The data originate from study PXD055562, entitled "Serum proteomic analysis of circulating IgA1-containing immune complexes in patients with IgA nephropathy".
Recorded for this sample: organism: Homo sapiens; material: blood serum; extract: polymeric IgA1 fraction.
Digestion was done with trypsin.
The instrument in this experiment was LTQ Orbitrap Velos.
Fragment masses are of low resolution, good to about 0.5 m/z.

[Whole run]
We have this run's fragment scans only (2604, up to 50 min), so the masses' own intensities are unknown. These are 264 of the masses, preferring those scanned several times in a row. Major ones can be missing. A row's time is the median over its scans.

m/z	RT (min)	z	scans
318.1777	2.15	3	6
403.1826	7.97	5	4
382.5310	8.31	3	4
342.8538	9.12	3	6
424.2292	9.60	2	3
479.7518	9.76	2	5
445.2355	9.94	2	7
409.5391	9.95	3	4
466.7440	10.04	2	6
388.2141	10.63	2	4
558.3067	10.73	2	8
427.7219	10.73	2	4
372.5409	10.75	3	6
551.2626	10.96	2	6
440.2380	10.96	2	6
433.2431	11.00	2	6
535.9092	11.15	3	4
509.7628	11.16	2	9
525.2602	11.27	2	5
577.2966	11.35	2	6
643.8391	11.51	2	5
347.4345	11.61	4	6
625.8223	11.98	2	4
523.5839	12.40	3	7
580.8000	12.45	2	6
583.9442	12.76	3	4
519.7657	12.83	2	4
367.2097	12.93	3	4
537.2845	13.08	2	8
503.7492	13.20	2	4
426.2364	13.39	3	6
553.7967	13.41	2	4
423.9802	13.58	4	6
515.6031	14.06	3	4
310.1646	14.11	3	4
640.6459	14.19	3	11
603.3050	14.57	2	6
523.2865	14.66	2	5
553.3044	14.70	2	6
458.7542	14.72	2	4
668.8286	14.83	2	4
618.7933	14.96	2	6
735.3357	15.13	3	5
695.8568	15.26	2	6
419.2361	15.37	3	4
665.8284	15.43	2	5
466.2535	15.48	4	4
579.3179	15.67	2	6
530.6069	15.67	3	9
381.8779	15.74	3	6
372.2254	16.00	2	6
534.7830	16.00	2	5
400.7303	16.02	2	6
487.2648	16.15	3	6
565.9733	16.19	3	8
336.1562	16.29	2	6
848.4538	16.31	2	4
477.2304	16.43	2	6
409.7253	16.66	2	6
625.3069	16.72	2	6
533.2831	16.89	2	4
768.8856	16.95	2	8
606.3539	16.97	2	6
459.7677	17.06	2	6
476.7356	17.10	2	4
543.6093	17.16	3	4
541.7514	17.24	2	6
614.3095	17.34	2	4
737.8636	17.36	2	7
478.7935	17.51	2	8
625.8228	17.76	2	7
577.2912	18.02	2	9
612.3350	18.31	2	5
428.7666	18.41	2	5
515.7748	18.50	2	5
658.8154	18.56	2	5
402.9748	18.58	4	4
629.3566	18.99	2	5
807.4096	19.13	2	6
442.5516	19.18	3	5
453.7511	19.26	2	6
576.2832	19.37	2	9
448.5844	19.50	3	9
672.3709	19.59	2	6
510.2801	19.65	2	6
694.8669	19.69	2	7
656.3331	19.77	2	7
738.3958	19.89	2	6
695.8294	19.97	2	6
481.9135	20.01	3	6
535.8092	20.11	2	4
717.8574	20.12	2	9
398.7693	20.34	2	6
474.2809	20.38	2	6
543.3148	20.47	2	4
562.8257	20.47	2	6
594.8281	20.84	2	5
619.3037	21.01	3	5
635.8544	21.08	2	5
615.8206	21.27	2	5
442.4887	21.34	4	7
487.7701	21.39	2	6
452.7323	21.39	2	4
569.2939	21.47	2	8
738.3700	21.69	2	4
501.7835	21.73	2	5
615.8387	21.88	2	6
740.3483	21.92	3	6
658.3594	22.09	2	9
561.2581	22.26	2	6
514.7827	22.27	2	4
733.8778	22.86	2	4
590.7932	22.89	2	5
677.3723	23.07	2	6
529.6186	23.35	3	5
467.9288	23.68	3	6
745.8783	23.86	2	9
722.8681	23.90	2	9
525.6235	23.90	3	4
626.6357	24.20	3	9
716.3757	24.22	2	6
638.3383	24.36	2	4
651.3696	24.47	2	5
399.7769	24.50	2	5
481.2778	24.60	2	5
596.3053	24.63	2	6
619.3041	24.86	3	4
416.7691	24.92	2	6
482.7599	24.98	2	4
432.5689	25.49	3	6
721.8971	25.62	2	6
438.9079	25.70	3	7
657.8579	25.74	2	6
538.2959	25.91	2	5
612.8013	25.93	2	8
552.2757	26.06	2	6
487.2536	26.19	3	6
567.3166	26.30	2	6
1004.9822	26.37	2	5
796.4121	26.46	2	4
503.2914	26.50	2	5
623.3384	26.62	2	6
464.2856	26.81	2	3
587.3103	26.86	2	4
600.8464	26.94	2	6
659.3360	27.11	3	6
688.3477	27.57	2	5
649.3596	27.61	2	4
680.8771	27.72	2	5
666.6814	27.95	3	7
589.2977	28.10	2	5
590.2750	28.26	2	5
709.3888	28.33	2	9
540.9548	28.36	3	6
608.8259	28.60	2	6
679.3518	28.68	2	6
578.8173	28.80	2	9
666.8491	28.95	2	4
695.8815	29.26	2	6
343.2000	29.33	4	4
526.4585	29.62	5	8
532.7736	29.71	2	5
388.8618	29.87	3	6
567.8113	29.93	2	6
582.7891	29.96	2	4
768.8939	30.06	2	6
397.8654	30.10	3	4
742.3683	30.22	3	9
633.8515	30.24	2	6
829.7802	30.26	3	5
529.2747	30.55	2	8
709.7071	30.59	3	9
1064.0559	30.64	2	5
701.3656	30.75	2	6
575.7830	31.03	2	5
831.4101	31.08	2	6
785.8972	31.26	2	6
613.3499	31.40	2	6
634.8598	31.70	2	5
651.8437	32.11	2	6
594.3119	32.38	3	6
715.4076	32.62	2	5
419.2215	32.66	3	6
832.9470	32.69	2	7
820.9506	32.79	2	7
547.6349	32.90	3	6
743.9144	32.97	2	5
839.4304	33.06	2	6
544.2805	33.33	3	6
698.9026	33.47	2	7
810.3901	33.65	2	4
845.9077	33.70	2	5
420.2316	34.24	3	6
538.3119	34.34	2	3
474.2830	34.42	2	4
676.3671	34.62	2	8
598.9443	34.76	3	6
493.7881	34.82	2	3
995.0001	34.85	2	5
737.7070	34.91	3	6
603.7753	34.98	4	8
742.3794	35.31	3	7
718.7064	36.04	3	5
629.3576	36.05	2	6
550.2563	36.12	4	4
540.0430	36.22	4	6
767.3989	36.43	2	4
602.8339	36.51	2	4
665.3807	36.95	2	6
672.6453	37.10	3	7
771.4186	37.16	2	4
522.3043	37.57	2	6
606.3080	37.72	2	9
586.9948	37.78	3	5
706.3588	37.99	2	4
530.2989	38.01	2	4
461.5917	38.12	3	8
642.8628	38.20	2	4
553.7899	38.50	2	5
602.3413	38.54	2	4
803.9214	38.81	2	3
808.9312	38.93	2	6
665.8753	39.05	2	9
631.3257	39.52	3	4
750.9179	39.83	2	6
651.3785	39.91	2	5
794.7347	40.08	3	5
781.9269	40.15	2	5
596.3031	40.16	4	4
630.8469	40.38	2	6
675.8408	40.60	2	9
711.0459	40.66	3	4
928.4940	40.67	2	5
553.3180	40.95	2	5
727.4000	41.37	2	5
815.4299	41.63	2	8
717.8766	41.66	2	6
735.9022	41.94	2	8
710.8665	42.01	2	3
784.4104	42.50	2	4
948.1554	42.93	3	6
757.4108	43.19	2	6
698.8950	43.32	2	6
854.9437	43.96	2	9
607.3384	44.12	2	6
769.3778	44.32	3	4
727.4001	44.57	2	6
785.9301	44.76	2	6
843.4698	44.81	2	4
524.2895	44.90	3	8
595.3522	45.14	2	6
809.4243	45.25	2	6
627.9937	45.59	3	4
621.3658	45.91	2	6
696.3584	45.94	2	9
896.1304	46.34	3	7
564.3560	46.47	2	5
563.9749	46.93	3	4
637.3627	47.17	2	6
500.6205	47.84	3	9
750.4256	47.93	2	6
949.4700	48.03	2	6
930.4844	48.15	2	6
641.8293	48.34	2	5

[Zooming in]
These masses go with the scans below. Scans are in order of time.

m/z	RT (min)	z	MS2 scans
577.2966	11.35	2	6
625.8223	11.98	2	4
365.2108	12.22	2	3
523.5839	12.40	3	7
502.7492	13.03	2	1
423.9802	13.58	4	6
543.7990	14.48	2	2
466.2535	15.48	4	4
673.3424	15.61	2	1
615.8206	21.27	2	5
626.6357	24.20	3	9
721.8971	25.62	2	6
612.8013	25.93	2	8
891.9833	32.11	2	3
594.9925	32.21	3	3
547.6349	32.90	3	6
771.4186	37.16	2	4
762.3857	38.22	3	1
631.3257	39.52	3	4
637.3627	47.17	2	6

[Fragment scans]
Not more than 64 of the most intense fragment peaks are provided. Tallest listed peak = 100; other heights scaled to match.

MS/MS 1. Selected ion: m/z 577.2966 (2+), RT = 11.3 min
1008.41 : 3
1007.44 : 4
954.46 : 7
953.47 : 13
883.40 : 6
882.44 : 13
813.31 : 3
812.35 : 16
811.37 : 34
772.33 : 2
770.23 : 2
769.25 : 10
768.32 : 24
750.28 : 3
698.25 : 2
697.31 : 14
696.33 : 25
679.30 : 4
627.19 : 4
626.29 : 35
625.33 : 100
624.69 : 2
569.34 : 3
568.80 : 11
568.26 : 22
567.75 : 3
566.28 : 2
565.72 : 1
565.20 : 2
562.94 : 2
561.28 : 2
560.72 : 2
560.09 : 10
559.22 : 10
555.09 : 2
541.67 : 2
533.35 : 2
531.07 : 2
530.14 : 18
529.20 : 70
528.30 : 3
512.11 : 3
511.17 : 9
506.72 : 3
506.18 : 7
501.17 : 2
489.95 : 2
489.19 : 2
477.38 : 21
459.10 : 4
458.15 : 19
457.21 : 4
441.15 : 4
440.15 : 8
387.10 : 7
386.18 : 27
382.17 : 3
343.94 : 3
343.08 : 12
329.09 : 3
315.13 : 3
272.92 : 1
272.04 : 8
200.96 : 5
Ions assigned: 386.18 -> y(4); 457.21 -> y(5) +A; 528.30 -> y(6) +A; 625.33 -> y(7) +P; 696.33 -> y(8) +A; 811.37 -> y(9) +D; 882.44 -> y(10) +A; 953.47 -> y(11) +A; 477.38 -> y(11)^2; 200.96 -> b(2) +AE; 272.04 -> b(3) +A; 343.08 -> b(4) +A; 458.15 -> b(5) +D; 529.20 -> b(6) +A; 697.31 -> b(8) +PA; 768.32 -> b(9) +A; 1007.44 -> b(12) +PAA; 440.15 -> b(5)-H2O; 511.17 -> b(6)-H2O; 750.28 -> b(9)-H2O; 315.13 -> a(4); 568.26 -> precursor-H2O^2; 387.10 -> y(4) M+1; 459.10 -> b(5) M+1; 512.11 -> b(6)-H2O M+1; 530.14 -> b(6) M+1; 698.25 -> b(8) M+1; 769.25 -> b(9) M+1; 812.35 -> y(9) M+1; 883.40 -> y(10) M+1; 954.46 -> y(11) M+1; 1008.41 -> b(12) M+1
Leading candidate: AEAADAPAAPAAK (99%)

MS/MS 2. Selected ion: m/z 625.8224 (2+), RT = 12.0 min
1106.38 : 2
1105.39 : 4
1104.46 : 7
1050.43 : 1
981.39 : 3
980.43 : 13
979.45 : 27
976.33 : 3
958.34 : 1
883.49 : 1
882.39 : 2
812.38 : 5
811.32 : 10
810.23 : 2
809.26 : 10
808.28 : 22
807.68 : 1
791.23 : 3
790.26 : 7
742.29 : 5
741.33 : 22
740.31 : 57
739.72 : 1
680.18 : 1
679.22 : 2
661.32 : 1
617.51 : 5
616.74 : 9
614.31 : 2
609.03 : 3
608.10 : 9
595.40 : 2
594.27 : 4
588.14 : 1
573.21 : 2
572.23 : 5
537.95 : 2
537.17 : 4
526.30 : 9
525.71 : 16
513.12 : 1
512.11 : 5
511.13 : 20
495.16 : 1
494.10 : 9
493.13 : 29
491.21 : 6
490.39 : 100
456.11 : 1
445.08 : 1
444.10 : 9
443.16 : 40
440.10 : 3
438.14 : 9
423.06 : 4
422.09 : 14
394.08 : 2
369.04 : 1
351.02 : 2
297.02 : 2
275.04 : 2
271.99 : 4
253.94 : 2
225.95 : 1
Ions assigned: 275.04 -> y(2) +KQ; 443.16 -> y(4) +PA; 572.23 -> y(5) +E; 740.31 -> y(7) +PA; 811.32 -> y(8) +A; 979.45 -> y(10) +PA; 490.39 -> y(10)^2; 525.71 -> y(11)^2 +A; 271.99 -> b(3) +EAA; 440.10 -> b(5) +PA; 511.13 -> b(6) +A; 608.10 -> b(7) +P; 679.22 -> b(8) +A; 808.28 -> b(9) +E; 976.33 -> b(11) +PA; 422.09 -> b(5)-H2O; 493.13 -> b(6)-H2O; 790.26 -> b(9)-H2O; 616.74 -> precursor-H2O^2; 444.10 -> y(4) M+1; 494.10 -> b(6)-H2O M+1; 512.11 -> b(6) M+1; 573.21 -> y(5) M+1; 609.03 -> b(7) M+1; 680.18 -> b(8) M+1; 741.33 -> y(7) M+1; 791.23 -> b(9)-H2O M+1; 809.26 -> b(9) M+1; 812.38 -> y(8) M+1; 980.43 -> y(10) M+1
Leading candidate: EAAPAAPAEPAKQ (99%)

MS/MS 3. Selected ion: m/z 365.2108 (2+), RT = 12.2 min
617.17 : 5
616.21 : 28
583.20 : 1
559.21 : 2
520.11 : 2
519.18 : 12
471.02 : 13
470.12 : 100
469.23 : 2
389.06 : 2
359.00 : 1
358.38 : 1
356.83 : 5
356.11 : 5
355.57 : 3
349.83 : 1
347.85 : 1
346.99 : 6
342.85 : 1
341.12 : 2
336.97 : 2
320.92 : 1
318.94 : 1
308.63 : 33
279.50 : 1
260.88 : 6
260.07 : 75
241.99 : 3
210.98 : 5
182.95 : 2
Ions assigned: 260.07 -> y(2) +LK; 616.21 -> y(6); 308.63 -> y(6)^2; 470.12 -> b(5); 471.02 -> b(5) M+1; 617.17 -> y(6) M+1
Leading candidate: IGSDPLK (45%); alternatively LPDGTVK (10%); alternatively VAALDLQ (5%); alternatively VAALDIQ (5%); alternatively none of these (35%)

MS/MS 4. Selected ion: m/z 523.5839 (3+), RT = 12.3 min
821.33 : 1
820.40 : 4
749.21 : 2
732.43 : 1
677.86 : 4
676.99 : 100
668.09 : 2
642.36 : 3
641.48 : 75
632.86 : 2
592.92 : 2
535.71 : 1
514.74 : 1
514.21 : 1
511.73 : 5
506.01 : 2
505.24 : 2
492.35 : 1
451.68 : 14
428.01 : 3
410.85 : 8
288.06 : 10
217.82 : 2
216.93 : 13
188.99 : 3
Ions assigned: 820.40 -> y(7); 410.85 -> y(7)^2; 641.48 -> y(11)^2; 428.01 -> y(11)^3; 676.99 -> y(12)^2 +A; 451.68 -> y(12)^3; 216.93 -> b(2) +SE; 288.06 -> b(3) +A; 749.21 -> b(7); 188.99 -> a(2); 821.33 -> y(7) M+1
Leading candidate: SEAPNSYPPHNVEK (90%)

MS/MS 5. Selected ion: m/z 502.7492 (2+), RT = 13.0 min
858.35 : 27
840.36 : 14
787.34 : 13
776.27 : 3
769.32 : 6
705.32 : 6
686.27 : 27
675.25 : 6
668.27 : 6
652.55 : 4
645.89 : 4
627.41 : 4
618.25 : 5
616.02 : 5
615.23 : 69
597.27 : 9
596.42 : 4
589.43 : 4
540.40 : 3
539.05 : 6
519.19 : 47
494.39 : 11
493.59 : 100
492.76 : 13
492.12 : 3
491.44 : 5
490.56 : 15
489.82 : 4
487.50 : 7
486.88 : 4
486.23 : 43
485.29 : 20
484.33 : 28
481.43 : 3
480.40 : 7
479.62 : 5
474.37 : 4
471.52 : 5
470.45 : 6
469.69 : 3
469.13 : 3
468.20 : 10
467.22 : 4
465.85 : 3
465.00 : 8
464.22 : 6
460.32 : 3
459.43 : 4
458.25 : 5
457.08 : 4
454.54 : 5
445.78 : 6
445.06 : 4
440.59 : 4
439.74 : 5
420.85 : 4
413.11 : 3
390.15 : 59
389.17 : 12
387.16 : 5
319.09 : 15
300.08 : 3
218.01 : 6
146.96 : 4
Ions assigned: 146.96 -> y(1) +Q; 218.01 -> y(2) +A; 319.09 -> y(3) +T; 390.15 -> y(4) +A; 519.19 -> y(5) +E; 618.25 -> y(6) +V; 705.32 -> y(7) +S; 776.27 -> y(8) +A; 300.08 -> b(3) +VEA; 387.16 -> b(4) +S; 486.23 -> b(5) +V; 615.23 -> b(6) +E; 686.27 -> b(7) +A; 787.34 -> b(8) +T; 858.35 -> b(9) +A; 468.20 -> b(5)-H2O; 597.27 -> b(6)-H2O; 668.27 -> b(7)-H2O; 769.32 -> b(8)-H2O; 840.36 -> b(9)-H2O; 458.25 -> a(5); 493.59 -> precursor-H2O^2; 469.13 -> b(5)-H2O M+1
Leading candidate: VEASVEATAQ (99%)

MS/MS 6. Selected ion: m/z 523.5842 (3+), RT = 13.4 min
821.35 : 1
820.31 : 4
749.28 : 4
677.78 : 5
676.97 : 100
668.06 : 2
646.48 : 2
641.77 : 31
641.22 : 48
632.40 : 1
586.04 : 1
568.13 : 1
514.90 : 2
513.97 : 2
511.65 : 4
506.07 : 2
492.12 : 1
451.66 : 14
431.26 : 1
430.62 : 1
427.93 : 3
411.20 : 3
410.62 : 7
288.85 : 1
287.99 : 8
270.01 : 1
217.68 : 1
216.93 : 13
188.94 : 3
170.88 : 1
Same precursor as scan 4. Shared peaks include scan 4's b(3), b(7), y(7), y(7)^2, y(11)^2, y(11)^3, y(12)^2 and y(12)^3.
Ions assigned: 820.31 -> y(7); 410.62 -> y(7)^2; 641.22 -> y(11)^2; 427.93 -> y(11)^3; 676.97 -> y(12)^2 +A; 451.66 -> y(12)^3; 216.93 -> b(2) +SE; 287.99 -> b(3) +A; 749.28 -> b(7); 188.94 -> a(2); 821.35 -> y(7) M+1
Leading candidate: SEAPNSYPPHNVEK (90%)

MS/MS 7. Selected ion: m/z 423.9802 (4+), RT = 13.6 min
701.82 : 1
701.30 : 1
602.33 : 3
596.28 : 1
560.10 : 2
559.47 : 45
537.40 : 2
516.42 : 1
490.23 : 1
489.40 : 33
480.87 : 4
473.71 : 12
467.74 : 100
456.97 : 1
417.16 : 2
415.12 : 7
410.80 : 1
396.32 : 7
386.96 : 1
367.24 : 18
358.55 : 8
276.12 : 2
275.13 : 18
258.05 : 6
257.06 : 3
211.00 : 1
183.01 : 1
Ions assigned: 275.13 -> y(2) +QK; 602.33 -> y(5) +LVD; 473.71 -> b(13)^3; 257.06 -> y(2)-H2O; 258.05 -> y(2)-NH3; 480.87 -> b(9)-H2O^2; 358.55 -> y(6)^2 or b(10)-H2O^3; 489.40 -> y(4) or y(13)^3
Leading candidate: QVPNAGHHHLLVDQK (90%)

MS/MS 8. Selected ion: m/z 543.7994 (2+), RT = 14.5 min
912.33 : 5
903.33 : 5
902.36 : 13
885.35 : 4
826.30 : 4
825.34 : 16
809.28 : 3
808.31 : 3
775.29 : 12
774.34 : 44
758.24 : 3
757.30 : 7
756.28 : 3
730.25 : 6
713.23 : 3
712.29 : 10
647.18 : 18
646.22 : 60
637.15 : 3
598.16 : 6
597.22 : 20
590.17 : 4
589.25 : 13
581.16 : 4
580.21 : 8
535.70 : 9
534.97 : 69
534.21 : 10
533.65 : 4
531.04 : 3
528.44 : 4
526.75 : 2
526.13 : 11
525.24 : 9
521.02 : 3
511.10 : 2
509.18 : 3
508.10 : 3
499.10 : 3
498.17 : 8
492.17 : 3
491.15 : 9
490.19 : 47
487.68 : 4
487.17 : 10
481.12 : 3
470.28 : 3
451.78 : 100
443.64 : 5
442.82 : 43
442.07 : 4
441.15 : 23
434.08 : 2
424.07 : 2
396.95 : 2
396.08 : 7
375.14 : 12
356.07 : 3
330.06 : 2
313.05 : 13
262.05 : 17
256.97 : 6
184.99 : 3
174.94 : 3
Ions assigned: 174.94 -> y(1) +R; 262.05 -> y(2) +S; 375.14 -> y(3) +I; 490.19 -> y(4) +D; 589.25 -> y(5) +V; 646.22 -> y(6) +G; 774.34 -> y(7) +Q; 902.36 -> y(8) +Q; 451.78 -> y(8)^2; 487.17 -> y(9)^2 +A; 184.99 -> b(2) +LA; 313.05 -> b(3) +Q; 441.15 -> b(4) +Q; 498.17 -> b(5) +G; 597.22 -> b(6) +V; 712.29 -> b(7) +D; 825.34 -> b(8) +I; 912.33 -> b(9) +S; 756.28 -> y(7)-H2O; 757.30 -> y(7)-NH3; 885.35 -> y(8)-NH3; 442.82 -> y(8)-H2O^2; 424.07 -> b(4)-NH3; 481.12 -> b(5)-NH3; 580.21 -> b(6)-NH3; 808.31 -> b(8)-NH3; 534.97 -> precursor-H2O^2; 535.70 -> precursor-NH3^2; 442.07 -> b(4) M+1; 491.15 -> y(4) M+1; 499.10 -> b(5) M+1; 581.16 -> b(6)-NH3 M+1; 590.17 -> y(5) M+1; 598.16 -> b(6) M+1; 647.18 -> y(6) M+1; 713.23 -> b(7) M+1; 758.24 -> y(7)-NH3 M+1; 775.29 -> y(7) M+1; 826.30 -> b(8) M+1; 903.33 -> y(8) M+1
Leading candidate: LAQQGVDISR (99%)

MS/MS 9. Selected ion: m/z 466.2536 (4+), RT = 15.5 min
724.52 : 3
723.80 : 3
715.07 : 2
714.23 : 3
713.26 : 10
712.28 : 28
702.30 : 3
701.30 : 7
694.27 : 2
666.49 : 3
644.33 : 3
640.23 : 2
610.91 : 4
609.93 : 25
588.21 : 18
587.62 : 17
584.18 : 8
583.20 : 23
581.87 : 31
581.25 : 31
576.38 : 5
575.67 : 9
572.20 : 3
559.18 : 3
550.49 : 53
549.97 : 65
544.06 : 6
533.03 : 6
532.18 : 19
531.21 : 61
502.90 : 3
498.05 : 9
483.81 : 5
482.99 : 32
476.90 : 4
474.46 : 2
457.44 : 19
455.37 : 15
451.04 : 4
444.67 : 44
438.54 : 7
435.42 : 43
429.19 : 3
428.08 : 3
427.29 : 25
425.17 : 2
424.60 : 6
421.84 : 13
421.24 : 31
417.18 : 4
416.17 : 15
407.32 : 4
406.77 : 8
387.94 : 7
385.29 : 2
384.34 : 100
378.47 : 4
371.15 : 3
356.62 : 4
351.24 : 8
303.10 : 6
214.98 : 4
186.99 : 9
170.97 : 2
Ions assigned: -
Leading candidate: not identified

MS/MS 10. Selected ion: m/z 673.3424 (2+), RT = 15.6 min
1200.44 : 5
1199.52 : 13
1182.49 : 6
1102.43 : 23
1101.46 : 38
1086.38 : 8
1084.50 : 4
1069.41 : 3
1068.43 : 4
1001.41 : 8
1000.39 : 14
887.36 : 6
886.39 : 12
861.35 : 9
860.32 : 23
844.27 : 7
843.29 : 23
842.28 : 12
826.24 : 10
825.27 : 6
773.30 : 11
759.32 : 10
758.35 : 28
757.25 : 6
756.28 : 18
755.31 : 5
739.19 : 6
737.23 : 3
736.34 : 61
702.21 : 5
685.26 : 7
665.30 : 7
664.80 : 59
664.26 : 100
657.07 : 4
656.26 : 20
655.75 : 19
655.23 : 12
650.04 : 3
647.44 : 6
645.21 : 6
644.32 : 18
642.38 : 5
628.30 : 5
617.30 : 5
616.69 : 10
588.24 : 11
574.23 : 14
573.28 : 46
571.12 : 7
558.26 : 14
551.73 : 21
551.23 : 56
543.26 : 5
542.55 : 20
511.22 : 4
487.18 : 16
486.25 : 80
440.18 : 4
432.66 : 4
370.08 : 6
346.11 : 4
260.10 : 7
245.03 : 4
Ions assigned: 260.10 -> y(2) +LK; 486.25 -> y(4) +PE; 573.28 -> y(5) +S; 644.32 -> y(6) +A; 758.35 -> y(7) +N; 886.39 -> y(8) +Q; 1000.39 -> y(9) +N; 1101.46 -> y(10) +T; 551.23 -> y(10)^2; 616.69 -> y(11)^2 +M; 245.03 -> b(2) +LM; 346.11 -> b(3) +T; 588.24 -> b(5) +NQ; 702.21 -> b(6) +N; 773.30 -> b(7) +A; 860.32 -> b(8) +S; 1086.38 -> b(10) +PE; 1199.52 -> b(11) +L; 1084.50 -> y(10)-NH3; 571.12 -> b(5)-NH3; 685.26 -> b(6)-NH3; 755.31 -> b(7)-H2O; 756.28 -> b(7)-NH3; 842.28 -> b(8)-H2O; 843.29 -> b(8)-NH3; 1068.43 -> b(10)-H2O; 1182.49 -> b(11)-NH3; 664.26 -> precursor-H2O^2; 487.18 -> y(4) M+1; 574.23 -> y(5) M+1; 645.21 -> y(6) M+1; 757.25 -> b(7)-NH3 M+1; 759.32 -> y(7) M+1; 844.27 -> b(8)-NH3 M+1; 861.35 -> b(8) M+1; 887.36 -> y(8) M+1; 1001.41 -> y(9) M+1; 1102.43 -> y(10) M+1; 1200.44 -> b(11) M+1
Leading candidate: LMTNQNASPELK (99%)

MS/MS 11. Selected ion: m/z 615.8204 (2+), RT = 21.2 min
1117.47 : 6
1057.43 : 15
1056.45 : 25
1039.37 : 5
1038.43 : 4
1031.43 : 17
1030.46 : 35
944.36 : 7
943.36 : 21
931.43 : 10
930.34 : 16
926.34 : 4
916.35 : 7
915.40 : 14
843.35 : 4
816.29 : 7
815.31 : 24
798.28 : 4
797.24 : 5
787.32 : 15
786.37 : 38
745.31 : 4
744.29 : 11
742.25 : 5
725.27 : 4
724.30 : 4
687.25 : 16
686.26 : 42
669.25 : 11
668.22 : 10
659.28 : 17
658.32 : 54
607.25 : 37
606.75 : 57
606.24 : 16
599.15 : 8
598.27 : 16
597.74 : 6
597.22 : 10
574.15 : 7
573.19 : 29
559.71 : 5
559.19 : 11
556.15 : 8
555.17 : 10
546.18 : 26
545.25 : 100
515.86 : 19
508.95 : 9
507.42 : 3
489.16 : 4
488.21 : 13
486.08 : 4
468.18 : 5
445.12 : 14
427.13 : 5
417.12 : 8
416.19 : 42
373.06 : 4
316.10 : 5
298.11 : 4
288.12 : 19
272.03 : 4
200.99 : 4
Ions assigned: 288.12 -> y(2) +IR; 416.19 -> y(3) +Q; 545.25 -> y(4) +E; 658.32 -> y(5) +L; 787.32 -> y(6) +E; 373.06 -> b(4); 573.19 -> b(6) +AE; 686.26 -> b(7) +L; 815.31 -> b(8) +E; 943.36 -> b(9) +Q; 1056.45 -> b(10) +I; 427.13 -> b(5)-NH3; 555.17 -> b(6)-H2O; 668.22 -> b(7)-H2O; 797.24 -> b(8)-H2O; 926.34 -> b(9)-NH3; 1038.43 -> b(10)-H2O; 1039.37 -> b(10)-NH3; 915.40 -> a(9); 606.75 -> precursor-H2O^2; 417.12 -> y(3) M+1; 546.18 -> y(4) M+1; 574.15 -> b(6) M+1; 659.28 -> y(5) M+1; 687.25 -> b(7) M+1; 816.29 -> b(8) M+1; 944.36 -> b(9) M+1; 1057.43 -> b(10) M+1
Leading candidate: GLSDAELEQIR (85%); alternatively none of these (15%)

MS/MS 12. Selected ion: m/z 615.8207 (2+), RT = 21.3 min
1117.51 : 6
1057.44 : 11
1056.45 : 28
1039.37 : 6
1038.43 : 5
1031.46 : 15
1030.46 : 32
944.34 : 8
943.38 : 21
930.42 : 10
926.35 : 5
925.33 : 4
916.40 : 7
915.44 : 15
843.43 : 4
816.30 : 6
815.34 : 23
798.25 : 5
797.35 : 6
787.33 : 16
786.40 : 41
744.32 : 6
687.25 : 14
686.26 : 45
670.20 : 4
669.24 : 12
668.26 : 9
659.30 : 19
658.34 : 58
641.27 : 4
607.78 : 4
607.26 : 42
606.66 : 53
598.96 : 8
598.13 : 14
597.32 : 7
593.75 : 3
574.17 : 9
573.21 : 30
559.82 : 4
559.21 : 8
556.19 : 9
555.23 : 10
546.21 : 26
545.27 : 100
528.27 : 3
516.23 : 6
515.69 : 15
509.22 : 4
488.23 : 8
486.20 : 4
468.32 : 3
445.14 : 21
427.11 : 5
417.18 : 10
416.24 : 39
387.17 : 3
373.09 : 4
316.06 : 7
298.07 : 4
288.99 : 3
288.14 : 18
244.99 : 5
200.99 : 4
Same precursor as scan 11 and at about the same time. Shared peaks include that scan's b(7), b(8), b(9), b(10), y(2), y(3), y(4) and y(5).
Ions assigned: 288.14 -> y(2) +IR; 416.24 -> y(3) +Q; 545.27 -> y(4) +E; 658.34 -> y(5) +L; 373.09 -> b(4); 573.21 -> b(6) +AE; 686.26 -> b(7) +L; 815.34 -> b(8) +E; 943.38 -> b(9) +Q; 1056.45 -> b(10) +I; 528.27 -> y(4)-NH3; 641.27 -> y(5)-NH3; 555.23 -> b(6)-H2O; 668.26 -> b(7)-H2O; 797.35 -> b(8)-H2O; 925.33 -> b(9)-H2O; 926.35 -> b(9)-NH3; 1038.43 -> b(10)-H2O; 1039.37 -> b(10)-NH3; 915.44 -> a(9); 606.66 -> precursor-H2O^2; 417.18 -> y(3) M+1; 546.21 -> y(4) M+1; 574.17 -> b(6) M+1; 659.30 -> y(5) M+1; 687.25 -> b(7) M+1; 816.30 -> b(8) M+1; 944.34 -> b(9) M+1; 1057.44 -> b(10) M+1
Leading candidate: GLSDAELEQIR (85%); alternatively none of these (15%)

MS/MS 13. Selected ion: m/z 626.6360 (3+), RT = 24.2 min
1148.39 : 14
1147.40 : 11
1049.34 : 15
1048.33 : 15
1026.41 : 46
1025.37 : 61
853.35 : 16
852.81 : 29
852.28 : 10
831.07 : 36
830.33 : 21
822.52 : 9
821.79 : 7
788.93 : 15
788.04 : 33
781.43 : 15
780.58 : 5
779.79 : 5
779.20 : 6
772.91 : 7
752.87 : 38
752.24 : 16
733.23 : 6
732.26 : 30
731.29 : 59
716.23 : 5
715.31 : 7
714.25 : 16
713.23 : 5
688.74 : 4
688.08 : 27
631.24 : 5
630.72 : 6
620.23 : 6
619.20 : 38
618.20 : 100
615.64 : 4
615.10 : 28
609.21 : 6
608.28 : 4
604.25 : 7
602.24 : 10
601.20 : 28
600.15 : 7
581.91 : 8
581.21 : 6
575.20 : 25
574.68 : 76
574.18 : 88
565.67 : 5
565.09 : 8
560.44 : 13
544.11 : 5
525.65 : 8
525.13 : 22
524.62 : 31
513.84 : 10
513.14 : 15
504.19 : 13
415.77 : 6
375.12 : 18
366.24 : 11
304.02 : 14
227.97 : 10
Ions assigned: 304.02 -> y(2) +ER; 375.12 -> y(3) +A; 504.19 -> y(4) +E; 618.20 -> y(5) +N; 731.29 -> y(6) +L; 366.24 -> y(6)^2; 604.25 -> b(6); 1048.33 -> b(10); 524.62 -> b(10)^2; 1147.40 -> b(11) +V; 574.18 -> b(11)^2; 630.72 -> b(12)^2 +L; 688.08 -> b(13)^2 +N; 752.24 -> b(14)^2 +E; 788.04 -> b(15)^2 +A; 852.81 -> b(16)^2 +E; 600.15 -> y(5)-H2O; 601.20 -> y(5)-NH3; 713.23 -> y(6)-H2O; 714.25 -> y(6)-NH3; 830.33 -> y(7) or y(15)^2; 602.24 -> y(5)-NH3 M+1; 619.20 -> y(5) M+1; 715.31 -> y(6)-NH3 M+1; 732.26 -> y(6) M+1
Leading candidate: SMVTGKDEEAVLNEAER (99%)

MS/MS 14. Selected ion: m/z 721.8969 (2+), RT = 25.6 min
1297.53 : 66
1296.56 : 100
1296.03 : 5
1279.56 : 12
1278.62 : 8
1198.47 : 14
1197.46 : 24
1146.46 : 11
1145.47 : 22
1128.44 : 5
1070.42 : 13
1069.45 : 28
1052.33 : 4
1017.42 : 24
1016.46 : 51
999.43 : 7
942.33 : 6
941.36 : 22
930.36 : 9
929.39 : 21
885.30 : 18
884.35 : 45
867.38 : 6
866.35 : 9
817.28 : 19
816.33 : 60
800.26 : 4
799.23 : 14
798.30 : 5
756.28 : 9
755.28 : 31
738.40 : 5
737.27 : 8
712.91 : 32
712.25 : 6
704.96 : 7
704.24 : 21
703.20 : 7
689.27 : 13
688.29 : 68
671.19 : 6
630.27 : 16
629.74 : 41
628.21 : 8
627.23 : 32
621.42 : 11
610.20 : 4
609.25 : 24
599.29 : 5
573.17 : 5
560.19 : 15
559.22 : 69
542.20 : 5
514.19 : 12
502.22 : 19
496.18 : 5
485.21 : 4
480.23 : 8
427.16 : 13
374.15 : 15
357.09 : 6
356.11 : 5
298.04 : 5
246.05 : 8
Ions assigned: 246.05 -> y(2) +VK; 374.15 -> y(3) +Q; 502.22 -> y(4) +Q; 559.22 -> y(5) +G; 688.29 -> y(6) +E; 816.33 -> y(7) +Q; 929.39 -> y(8) +L; 1016.46 -> y(9) +S; 1145.47 -> y(10) +E; 573.17 -> y(10)^2; 629.74 -> y(11)^2 +L; 298.04 -> b(3) +ALL; 427.16 -> b(4) +E; 514.19 -> b(5) +S; 627.23 -> b(6) +L; 755.28 -> b(7) +Q; 884.35 -> b(8) +E; 941.36 -> b(9) +G; 1069.45 -> b(10) +Q; 1197.46 -> b(11) +Q; 1296.56 -> b(12) +V; 356.11 -> y(3)-H2O; 357.09 -> y(3)-NH3; 485.21 -> y(4)-NH3; 542.20 -> y(5)-NH3; 671.19 -> y(6)-NH3; 798.30 -> y(7)-H2O; 799.23 -> y(7)-NH3; 999.43 -> y(9)-NH3; 1128.44 -> y(10)-NH3; 496.18 -> b(5)-H2O; 609.25 -> b(6)-H2O; 737.27 -> b(7)-H2O; 866.35 -> b(8)-H2O; 1052.33 -> b(10)-NH3; 1278.62 -> b(12)-H2O; 1279.56 -> b(12)-NH3; 599.29 -> a(6); 712.91 -> precursor-H2O^2; 560.19 -> y(5) M+1; 610.20 -> b(6)-H2O M+1; 628.21 -> b(6) M+1; 689.27 -> y(6) M+1; 756.28 -> b(7) M+1; 800.26 -> y(7)-NH3 M+1; 817.28 -> y(7) M+1; 885.30 -> b(8) M+1; 930.36 -> y(8) M+1; 942.33 -> b(9) M+1; 1017.42 -> y(9) M+1; 1070.42 -> b(10) M+1; 1146.46 -> y(10) M+1; 1198.47 -> b(11) M+1; 1297.53 -> b(12) M+1
Leading candidate: ALLESLQEGQQVK (99%)

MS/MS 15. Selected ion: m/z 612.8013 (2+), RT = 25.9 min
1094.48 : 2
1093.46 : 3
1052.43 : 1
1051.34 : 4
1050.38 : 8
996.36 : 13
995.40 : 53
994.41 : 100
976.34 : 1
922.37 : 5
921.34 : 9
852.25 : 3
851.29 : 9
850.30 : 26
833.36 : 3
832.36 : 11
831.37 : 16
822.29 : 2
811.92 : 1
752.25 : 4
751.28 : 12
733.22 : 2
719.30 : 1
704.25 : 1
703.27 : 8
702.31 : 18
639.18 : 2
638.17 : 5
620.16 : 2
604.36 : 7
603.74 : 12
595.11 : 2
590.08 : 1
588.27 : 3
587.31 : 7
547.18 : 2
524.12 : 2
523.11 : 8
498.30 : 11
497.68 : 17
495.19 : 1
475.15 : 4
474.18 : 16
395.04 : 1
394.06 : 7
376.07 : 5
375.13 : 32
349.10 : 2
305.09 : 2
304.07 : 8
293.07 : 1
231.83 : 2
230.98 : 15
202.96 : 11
Ions assigned: 304.07 -> y(2) +ER; 375.13 -> y(3) +A; 994.41 -> y(9); 497.68 -> y(9)^2; 230.98 -> b(2) +ET; 921.34 -> b(9); 1050.38 -> b(10) +E; 202.96 -> a(2); 595.11 -> a(6); 751.28 -> a(7); 850.30 -> b(8) or y(7); 603.74 -> precursor-H2O^2; 376.07 -> y(3) M+1; 922.37 -> b(9) M+1; 995.40 -> y(9) M+1; 1051.34 -> b(10) M+1
Leading candidate: ETGSFTRAAER (65%); alternatively none of these (35%)

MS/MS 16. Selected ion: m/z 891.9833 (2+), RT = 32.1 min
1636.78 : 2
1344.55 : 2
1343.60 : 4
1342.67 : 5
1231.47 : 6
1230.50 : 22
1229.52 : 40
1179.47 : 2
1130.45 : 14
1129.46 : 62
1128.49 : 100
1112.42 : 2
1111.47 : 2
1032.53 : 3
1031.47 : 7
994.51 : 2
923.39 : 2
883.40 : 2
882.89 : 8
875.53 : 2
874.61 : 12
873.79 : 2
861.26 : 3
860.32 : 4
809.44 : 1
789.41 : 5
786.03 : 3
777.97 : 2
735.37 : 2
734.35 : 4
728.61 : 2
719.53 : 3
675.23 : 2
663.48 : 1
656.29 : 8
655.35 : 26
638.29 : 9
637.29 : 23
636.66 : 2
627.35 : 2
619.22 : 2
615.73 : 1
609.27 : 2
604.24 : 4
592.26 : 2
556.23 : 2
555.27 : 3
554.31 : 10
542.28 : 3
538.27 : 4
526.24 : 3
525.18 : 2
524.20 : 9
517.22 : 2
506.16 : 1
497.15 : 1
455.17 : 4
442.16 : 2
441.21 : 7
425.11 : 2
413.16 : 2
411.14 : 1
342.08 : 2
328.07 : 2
Ions assigned: 517.22 -> y(4); 604.24 -> y(5) +S; 789.41 -> y(7) +NA; 860.32 -> y(8) +A; 1031.47 -> y(10) +GN; 1128.49 -> y(11) +P; 1229.52 -> y(12) +T; 1342.67 -> y(13) +L; 728.61 -> y(14)^2 +L; 786.03 -> y(15)^2 +D; 328.07 -> b(3) +IVD; 441.21 -> b(4) +L; 554.31 -> b(5) +L; 655.35 -> b(6) +T; 809.44 -> b(8) +PG; 994.51 -> b(10) +NA; 1636.78 -> b(16); 1111.47 -> y(11)-NH3; 719.53 -> y(14)-H2O^2; 637.29 -> b(6)-H2O; 734.35 -> b(7)-H2O; 413.16 -> a(4); 526.24 -> a(5); 627.35 -> a(6); 882.89 -> precursor-H2O^2; 442.16 -> b(4) M+1; 555.27 -> b(5) M+1; 638.29 -> b(6)-H2O M+1; 656.29 -> b(6) M+1; 735.37 -> b(7)-H2O M+1; 1032.53 -> y(10) M+1; 1112.42 -> y(11)-NH3 M+1; 1129.46 -> y(11) M+1; 1230.50 -> y(12) M+1; 1343.60 -> y(13) M+1
Leading candidate: IVDLLTPGNANASEQLK (99%)

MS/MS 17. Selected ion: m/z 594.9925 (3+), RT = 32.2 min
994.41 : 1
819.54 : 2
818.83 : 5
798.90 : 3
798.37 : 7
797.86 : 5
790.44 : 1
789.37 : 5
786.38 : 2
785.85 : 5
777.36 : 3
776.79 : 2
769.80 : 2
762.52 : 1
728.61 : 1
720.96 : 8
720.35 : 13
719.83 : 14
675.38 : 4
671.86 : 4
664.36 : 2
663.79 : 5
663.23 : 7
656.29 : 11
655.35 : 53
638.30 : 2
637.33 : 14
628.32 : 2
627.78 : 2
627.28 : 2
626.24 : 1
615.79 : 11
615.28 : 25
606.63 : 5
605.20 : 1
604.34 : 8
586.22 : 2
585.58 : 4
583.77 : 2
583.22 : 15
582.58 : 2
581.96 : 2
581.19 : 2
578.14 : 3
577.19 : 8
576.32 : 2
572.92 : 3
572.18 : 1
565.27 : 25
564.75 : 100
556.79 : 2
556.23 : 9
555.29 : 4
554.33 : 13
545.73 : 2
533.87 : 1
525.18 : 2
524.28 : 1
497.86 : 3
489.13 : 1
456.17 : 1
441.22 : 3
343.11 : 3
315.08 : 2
The same neutral mass as scan 16, at another charge and at about the same time. Shared peaks include scan 16's b(4), b(5), b(6), y(5), y(7) and y(15)^2.
Ions assigned: 604.34 -> y(5); 675.38 -> y(6) +A; 789.37 -> y(7) +N; 564.75 -> y(11)^2; 615.28 -> y(12)^2 +T; 671.86 -> y(13)^2 +L; 785.85 -> y(15)^2 +DL; 441.22 -> b(4); 554.33 -> b(5) +L; 655.35 -> b(6) +T; 497.86 -> b(10)^2; 637.33 -> b(6)-H2O; 556.23 -> y(11)-NH3^2 or y(11)-H2O^2; 719.83 -> y(14)-NH3^2 or y(14)-H2O^2; 555.29 -> b(5) M+1; 605.20 -> y(5) M+1; 638.30 -> b(6)-H2O M+1; 656.29 -> b(6) M+1; 790.44 -> y(7) M+1
Leading candidate: IVDLLTPGNANASEQLK (99%)

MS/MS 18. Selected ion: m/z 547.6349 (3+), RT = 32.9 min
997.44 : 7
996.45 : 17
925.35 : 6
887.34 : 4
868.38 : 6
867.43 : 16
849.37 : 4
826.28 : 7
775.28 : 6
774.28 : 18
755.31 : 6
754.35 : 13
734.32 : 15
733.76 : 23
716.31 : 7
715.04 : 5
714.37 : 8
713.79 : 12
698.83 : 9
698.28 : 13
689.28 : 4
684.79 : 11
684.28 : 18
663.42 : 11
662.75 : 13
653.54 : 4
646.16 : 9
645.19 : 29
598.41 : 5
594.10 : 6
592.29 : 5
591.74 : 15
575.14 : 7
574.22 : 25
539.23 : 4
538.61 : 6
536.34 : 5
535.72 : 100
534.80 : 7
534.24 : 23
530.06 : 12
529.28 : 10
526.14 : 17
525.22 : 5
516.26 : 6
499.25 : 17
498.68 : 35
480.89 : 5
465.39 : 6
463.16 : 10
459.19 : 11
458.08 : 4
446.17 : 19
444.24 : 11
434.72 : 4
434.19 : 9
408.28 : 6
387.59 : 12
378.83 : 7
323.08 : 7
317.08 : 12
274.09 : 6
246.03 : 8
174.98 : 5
Ions assigned: 174.98 -> y(1) +R; 246.03 -> y(2) +A; 317.08 -> y(3) +A; 446.17 -> y(4) +E; 574.22 -> y(5) +Q; 645.19 -> y(6) +A; 323.08 -> y(6)^2; 774.28 -> y(7) +E; 387.59 -> y(7)^2; 887.34 -> y(8) +I; 444.24 -> y(8)^2; 663.42 -> y(12)^2; 713.79 -> y(13)^2 +T; 754.35 -> b(7); 867.43 -> b(8) +I; 434.19 -> b(8)^2; 996.45 -> b(9) +E; 498.68 -> b(9)^2; 534.24 -> b(10)^2 +A; 598.41 -> b(11)^2 +Q; 662.75 -> b(12)^2 +E; 698.28 -> b(13)^2 +A; 733.76 -> b(14)^2 +A; 526.14 -> b(5)-H2O; 525.22 -> b(10)-H2O^2; 689.28 -> b(13)-H2O^2; 516.26 -> a(5); 575.14 -> y(5) M+1; 646.16 -> y(6) M+1; 775.28 -> y(7) M+1; 868.38 -> b(8) M+1; 997.44 -> b(9) M+1
Leading candidate: LTTVEPLIEAQEAAR (99%)

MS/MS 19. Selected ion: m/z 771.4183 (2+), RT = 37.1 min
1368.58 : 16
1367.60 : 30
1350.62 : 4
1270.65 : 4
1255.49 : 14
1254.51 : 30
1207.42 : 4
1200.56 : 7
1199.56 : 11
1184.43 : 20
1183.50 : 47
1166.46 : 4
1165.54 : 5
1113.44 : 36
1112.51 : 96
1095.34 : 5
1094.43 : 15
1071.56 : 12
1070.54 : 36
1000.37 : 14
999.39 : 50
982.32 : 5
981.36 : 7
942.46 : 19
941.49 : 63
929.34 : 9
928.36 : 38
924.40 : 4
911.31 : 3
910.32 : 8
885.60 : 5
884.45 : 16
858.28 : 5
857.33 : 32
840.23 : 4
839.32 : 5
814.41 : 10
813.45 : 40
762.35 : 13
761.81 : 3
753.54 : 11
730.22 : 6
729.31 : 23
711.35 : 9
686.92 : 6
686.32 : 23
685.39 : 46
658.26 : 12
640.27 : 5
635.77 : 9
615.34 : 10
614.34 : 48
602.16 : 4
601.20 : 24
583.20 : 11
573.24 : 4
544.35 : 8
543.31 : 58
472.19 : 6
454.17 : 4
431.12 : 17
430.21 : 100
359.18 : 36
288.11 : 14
Ions assigned: 288.11 -> y(2) +IR; 359.18 -> y(3) +A; 430.21 -> y(4) +A; 543.31 -> y(5) +I; 614.34 -> y(6) +A; 685.39 -> y(7) +A; 813.45 -> y(8) +Q; 884.45 -> y(9) +A; 941.49 -> y(10) +G; 1070.54 -> y(11) +E; 1199.56 -> y(12) +E; 1270.65 -> y(13) +A; 635.77 -> y(13)^2; 472.19 -> b(5); 601.20 -> b(6) +E; 658.26 -> b(7) +G; 729.31 -> b(8) +A; 857.33 -> b(9) +Q; 928.36 -> b(10) +A; 999.39 -> b(11) +A; 1112.51 -> b(12) +I; 1183.50 -> b(13) +A; 1254.51 -> b(14) +A; 1367.60 -> b(15) +I; 924.40 -> y(10)-NH3; 454.17 -> b(5)-H2O; 583.20 -> b(6)-H2O; 640.27 -> b(7)-H2O; 711.35 -> b(8)-H2O; 839.32 -> b(9)-H2O; 910.32 -> b(10)-H2O; 981.36 -> b(11)-H2O; 1094.43 -> b(12)-H2O; 1165.54 -> b(13)-H2O; 1350.62 -> b(15)-NH3; 573.24 -> a(6); 762.35 -> precursor-H2O^2; 431.12 -> y(4) M+1; 544.35 -> y(5) M+1; 602.16 -> b(6) M+1; 615.34 -> y(6) M+1; 730.22 -> b(8) M+1; 814.41 -> y(8) M+1; 858.28 -> b(9) M+1; 885.60 -> y(9) M+1; 929.34 -> b(10) M+1; 942.46 -> y(10) M+1; 1000.37 -> b(11) M+1; 1071.56 -> y(11) M+1; 1095.34 -> b(12)-H2O M+1; 1113.44 -> b(12) M+1; 1184.43 -> b(13) M+1; 1200.56 -> y(12) M+1; 1255.49 -> b(14) M+1; 1368.58 -> b(15) M+1
Leading candidate: GITAEEGAQAAIAAIR (99%)

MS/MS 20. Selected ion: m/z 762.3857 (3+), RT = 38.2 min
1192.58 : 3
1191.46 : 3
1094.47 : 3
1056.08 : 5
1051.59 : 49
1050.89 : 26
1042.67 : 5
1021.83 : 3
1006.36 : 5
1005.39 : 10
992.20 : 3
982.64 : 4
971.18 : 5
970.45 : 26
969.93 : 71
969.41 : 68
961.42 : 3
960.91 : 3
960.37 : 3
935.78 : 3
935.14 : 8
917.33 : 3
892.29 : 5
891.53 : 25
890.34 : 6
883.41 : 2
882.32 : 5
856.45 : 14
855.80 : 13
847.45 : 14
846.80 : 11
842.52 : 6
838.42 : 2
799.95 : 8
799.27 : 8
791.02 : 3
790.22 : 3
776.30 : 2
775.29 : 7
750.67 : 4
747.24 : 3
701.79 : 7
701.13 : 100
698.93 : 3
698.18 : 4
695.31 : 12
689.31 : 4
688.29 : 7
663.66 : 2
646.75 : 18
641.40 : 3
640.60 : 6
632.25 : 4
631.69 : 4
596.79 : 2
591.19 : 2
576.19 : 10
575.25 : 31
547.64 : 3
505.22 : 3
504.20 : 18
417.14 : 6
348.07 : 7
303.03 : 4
Ions assigned: 417.14 -> y(3) +IER; 504.20 -> y(4) +S; 575.25 -> y(5) +A; 775.29 -> y(7) +SI; 890.34 -> y(8) +D; 1005.39 -> y(9) +D; 1191.46 -> y(11) +SV; 969.93 -> y(18)^2; 646.75 -> y(18)^3; 1050.89 -> y(19)^2 +Y; 701.13 -> y(19)^3; 348.07 -> b(3) +ALY; 1094.47 -> b(10); 591.19 -> b(11)^2 +S; 855.80 -> b(16)^2; 891.53 -> b(17)^2 +A; 1056.08 -> b(20)^2 +SIE; 846.80 -> b(16)-H2O^2; 695.31 -> y(19)-H2O^3 or y(19)-NH3^3; 799.27 -> b(15)^2 or y(15)^2; 505.22 -> y(4) M+1; 576.19 -> y(5) M+1; 776.30 -> y(7) M+1; 1006.36 -> y(9) M+1; 1192.58 -> y(11) M+1
Leading candidate: ALYPNELHGVSVDDSIASIER (99%)

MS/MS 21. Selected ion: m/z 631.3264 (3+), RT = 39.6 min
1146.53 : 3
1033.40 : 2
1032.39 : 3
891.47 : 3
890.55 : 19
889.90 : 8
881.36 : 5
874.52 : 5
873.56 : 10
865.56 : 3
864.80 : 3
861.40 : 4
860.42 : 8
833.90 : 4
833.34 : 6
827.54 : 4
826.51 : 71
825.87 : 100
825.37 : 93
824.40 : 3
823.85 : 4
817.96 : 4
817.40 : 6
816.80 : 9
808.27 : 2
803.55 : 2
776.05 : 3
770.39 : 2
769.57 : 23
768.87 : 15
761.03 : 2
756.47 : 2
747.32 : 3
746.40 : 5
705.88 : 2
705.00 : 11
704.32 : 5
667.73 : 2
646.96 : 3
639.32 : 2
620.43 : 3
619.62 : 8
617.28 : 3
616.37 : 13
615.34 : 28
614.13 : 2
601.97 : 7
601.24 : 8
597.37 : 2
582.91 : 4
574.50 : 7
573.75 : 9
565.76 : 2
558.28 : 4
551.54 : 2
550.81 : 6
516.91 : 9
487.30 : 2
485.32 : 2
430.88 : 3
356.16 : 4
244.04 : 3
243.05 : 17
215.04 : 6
Ions assigned: 487.30 -> y(4); 558.28 -> y(5) +A; 615.34 -> y(6) +G; 746.40 -> y(7) +M; 860.42 -> y(8) +N; 430.88 -> y(8)^2; 646.96 -> y(11)^2 +RFE; 704.32 -> y(12)^2 +D; 768.87 -> y(13)^2 +E; 825.87 -> y(14)^2 +L; 889.90 -> y(15)^2 +E; 243.05 -> b(2) +IE; 356.16 -> b(3) +L; 485.32 -> b(4) +E; 756.47 -> b(6) +DR; 1032.39 -> b(8) +FE; 516.91 -> b(8)^2; 1146.53 -> b(9) +N; 573.75 -> b(9)^2; 639.32 -> b(10)^2 +M; 667.73 -> b(11)^2 +G; 823.85 -> b(14)^2 +AQL; 873.56 -> b(15)^2 +V; 597.37 -> y(6)-H2O; 215.04 -> a(2); 816.80 -> y(14)-H2O^2 or y(14)-NH3^2; 616.37 -> y(6) M+1; 747.32 -> y(7) M+1; 861.40 -> y(8) M+1; 1033.40 -> b(8) M+1
Leading candidate: IELEDRFENMGAQLVK (99%)

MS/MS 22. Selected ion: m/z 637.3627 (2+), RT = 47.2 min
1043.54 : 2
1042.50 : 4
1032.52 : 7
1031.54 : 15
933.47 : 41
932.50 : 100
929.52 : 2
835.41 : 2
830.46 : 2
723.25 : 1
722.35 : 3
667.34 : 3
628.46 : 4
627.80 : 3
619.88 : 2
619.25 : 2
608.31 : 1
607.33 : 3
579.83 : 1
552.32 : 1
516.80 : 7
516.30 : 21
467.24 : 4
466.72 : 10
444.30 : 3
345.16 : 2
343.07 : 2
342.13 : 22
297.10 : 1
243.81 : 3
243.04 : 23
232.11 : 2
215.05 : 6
Ions assigned: 232.11 -> y(2) +GR; 345.16 -> y(3) +L; 444.30 -> y(4) +V; 607.33 -> y(5) +Y; 722.35 -> y(6) +D; 932.50 -> y(8) +PL; 466.72 -> y(8)^2; 1031.54 -> y(9) +V; 516.30 -> y(9)^2; 243.04 -> b(2) +LE; 342.13 -> b(3) +V; 552.32 -> b(5) +PL; 667.34 -> b(6) +D; 830.46 -> b(7) +Y; 929.52 -> b(8) +V; 1042.50 -> b(9) +L; 628.46 -> precursor-H2O^2; 608.31 -> y(5) M+1; 723.25 -> y(6) M+1; 933.47 -> y(8) M+1; 1032.52 -> y(9) M+1; 1043.54 -> b(9) M+1
Leading candidate: LEVPLDYVLGR (99%)

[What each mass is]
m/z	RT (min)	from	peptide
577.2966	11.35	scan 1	AEAADAPAAPAAK
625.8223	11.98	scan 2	EAAPAAPAEPAKQ
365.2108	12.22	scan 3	IGSDPLK (only a guess)
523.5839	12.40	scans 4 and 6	SEAPNSYPPHNVEK
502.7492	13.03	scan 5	VEASVEATAQ
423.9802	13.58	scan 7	QVPNAGHHHLLVDQK
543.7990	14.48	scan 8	LAQQGVDISR
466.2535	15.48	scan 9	unassigned
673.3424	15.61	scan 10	LMTNQNASPELK
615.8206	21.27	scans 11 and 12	GLSDAELEQIR
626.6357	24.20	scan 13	SMVTGKDEEAVLNEAER
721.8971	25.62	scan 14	ALLESLQEGQQVK
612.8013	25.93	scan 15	ETGSFTRAAER (uncertain)
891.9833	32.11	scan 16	IVDLLTPGNANASEQLK
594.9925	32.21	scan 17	IVDLLTPGNANASEQLK
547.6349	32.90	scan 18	LTTVEPLIEAQEAAR
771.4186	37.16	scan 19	GITAEEGAQAAIAAIR
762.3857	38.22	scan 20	ALYPNELHGVSVDDSIASIER
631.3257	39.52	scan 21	IELEDRFENMGAQLVK
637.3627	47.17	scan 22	LEVPLDYVLGR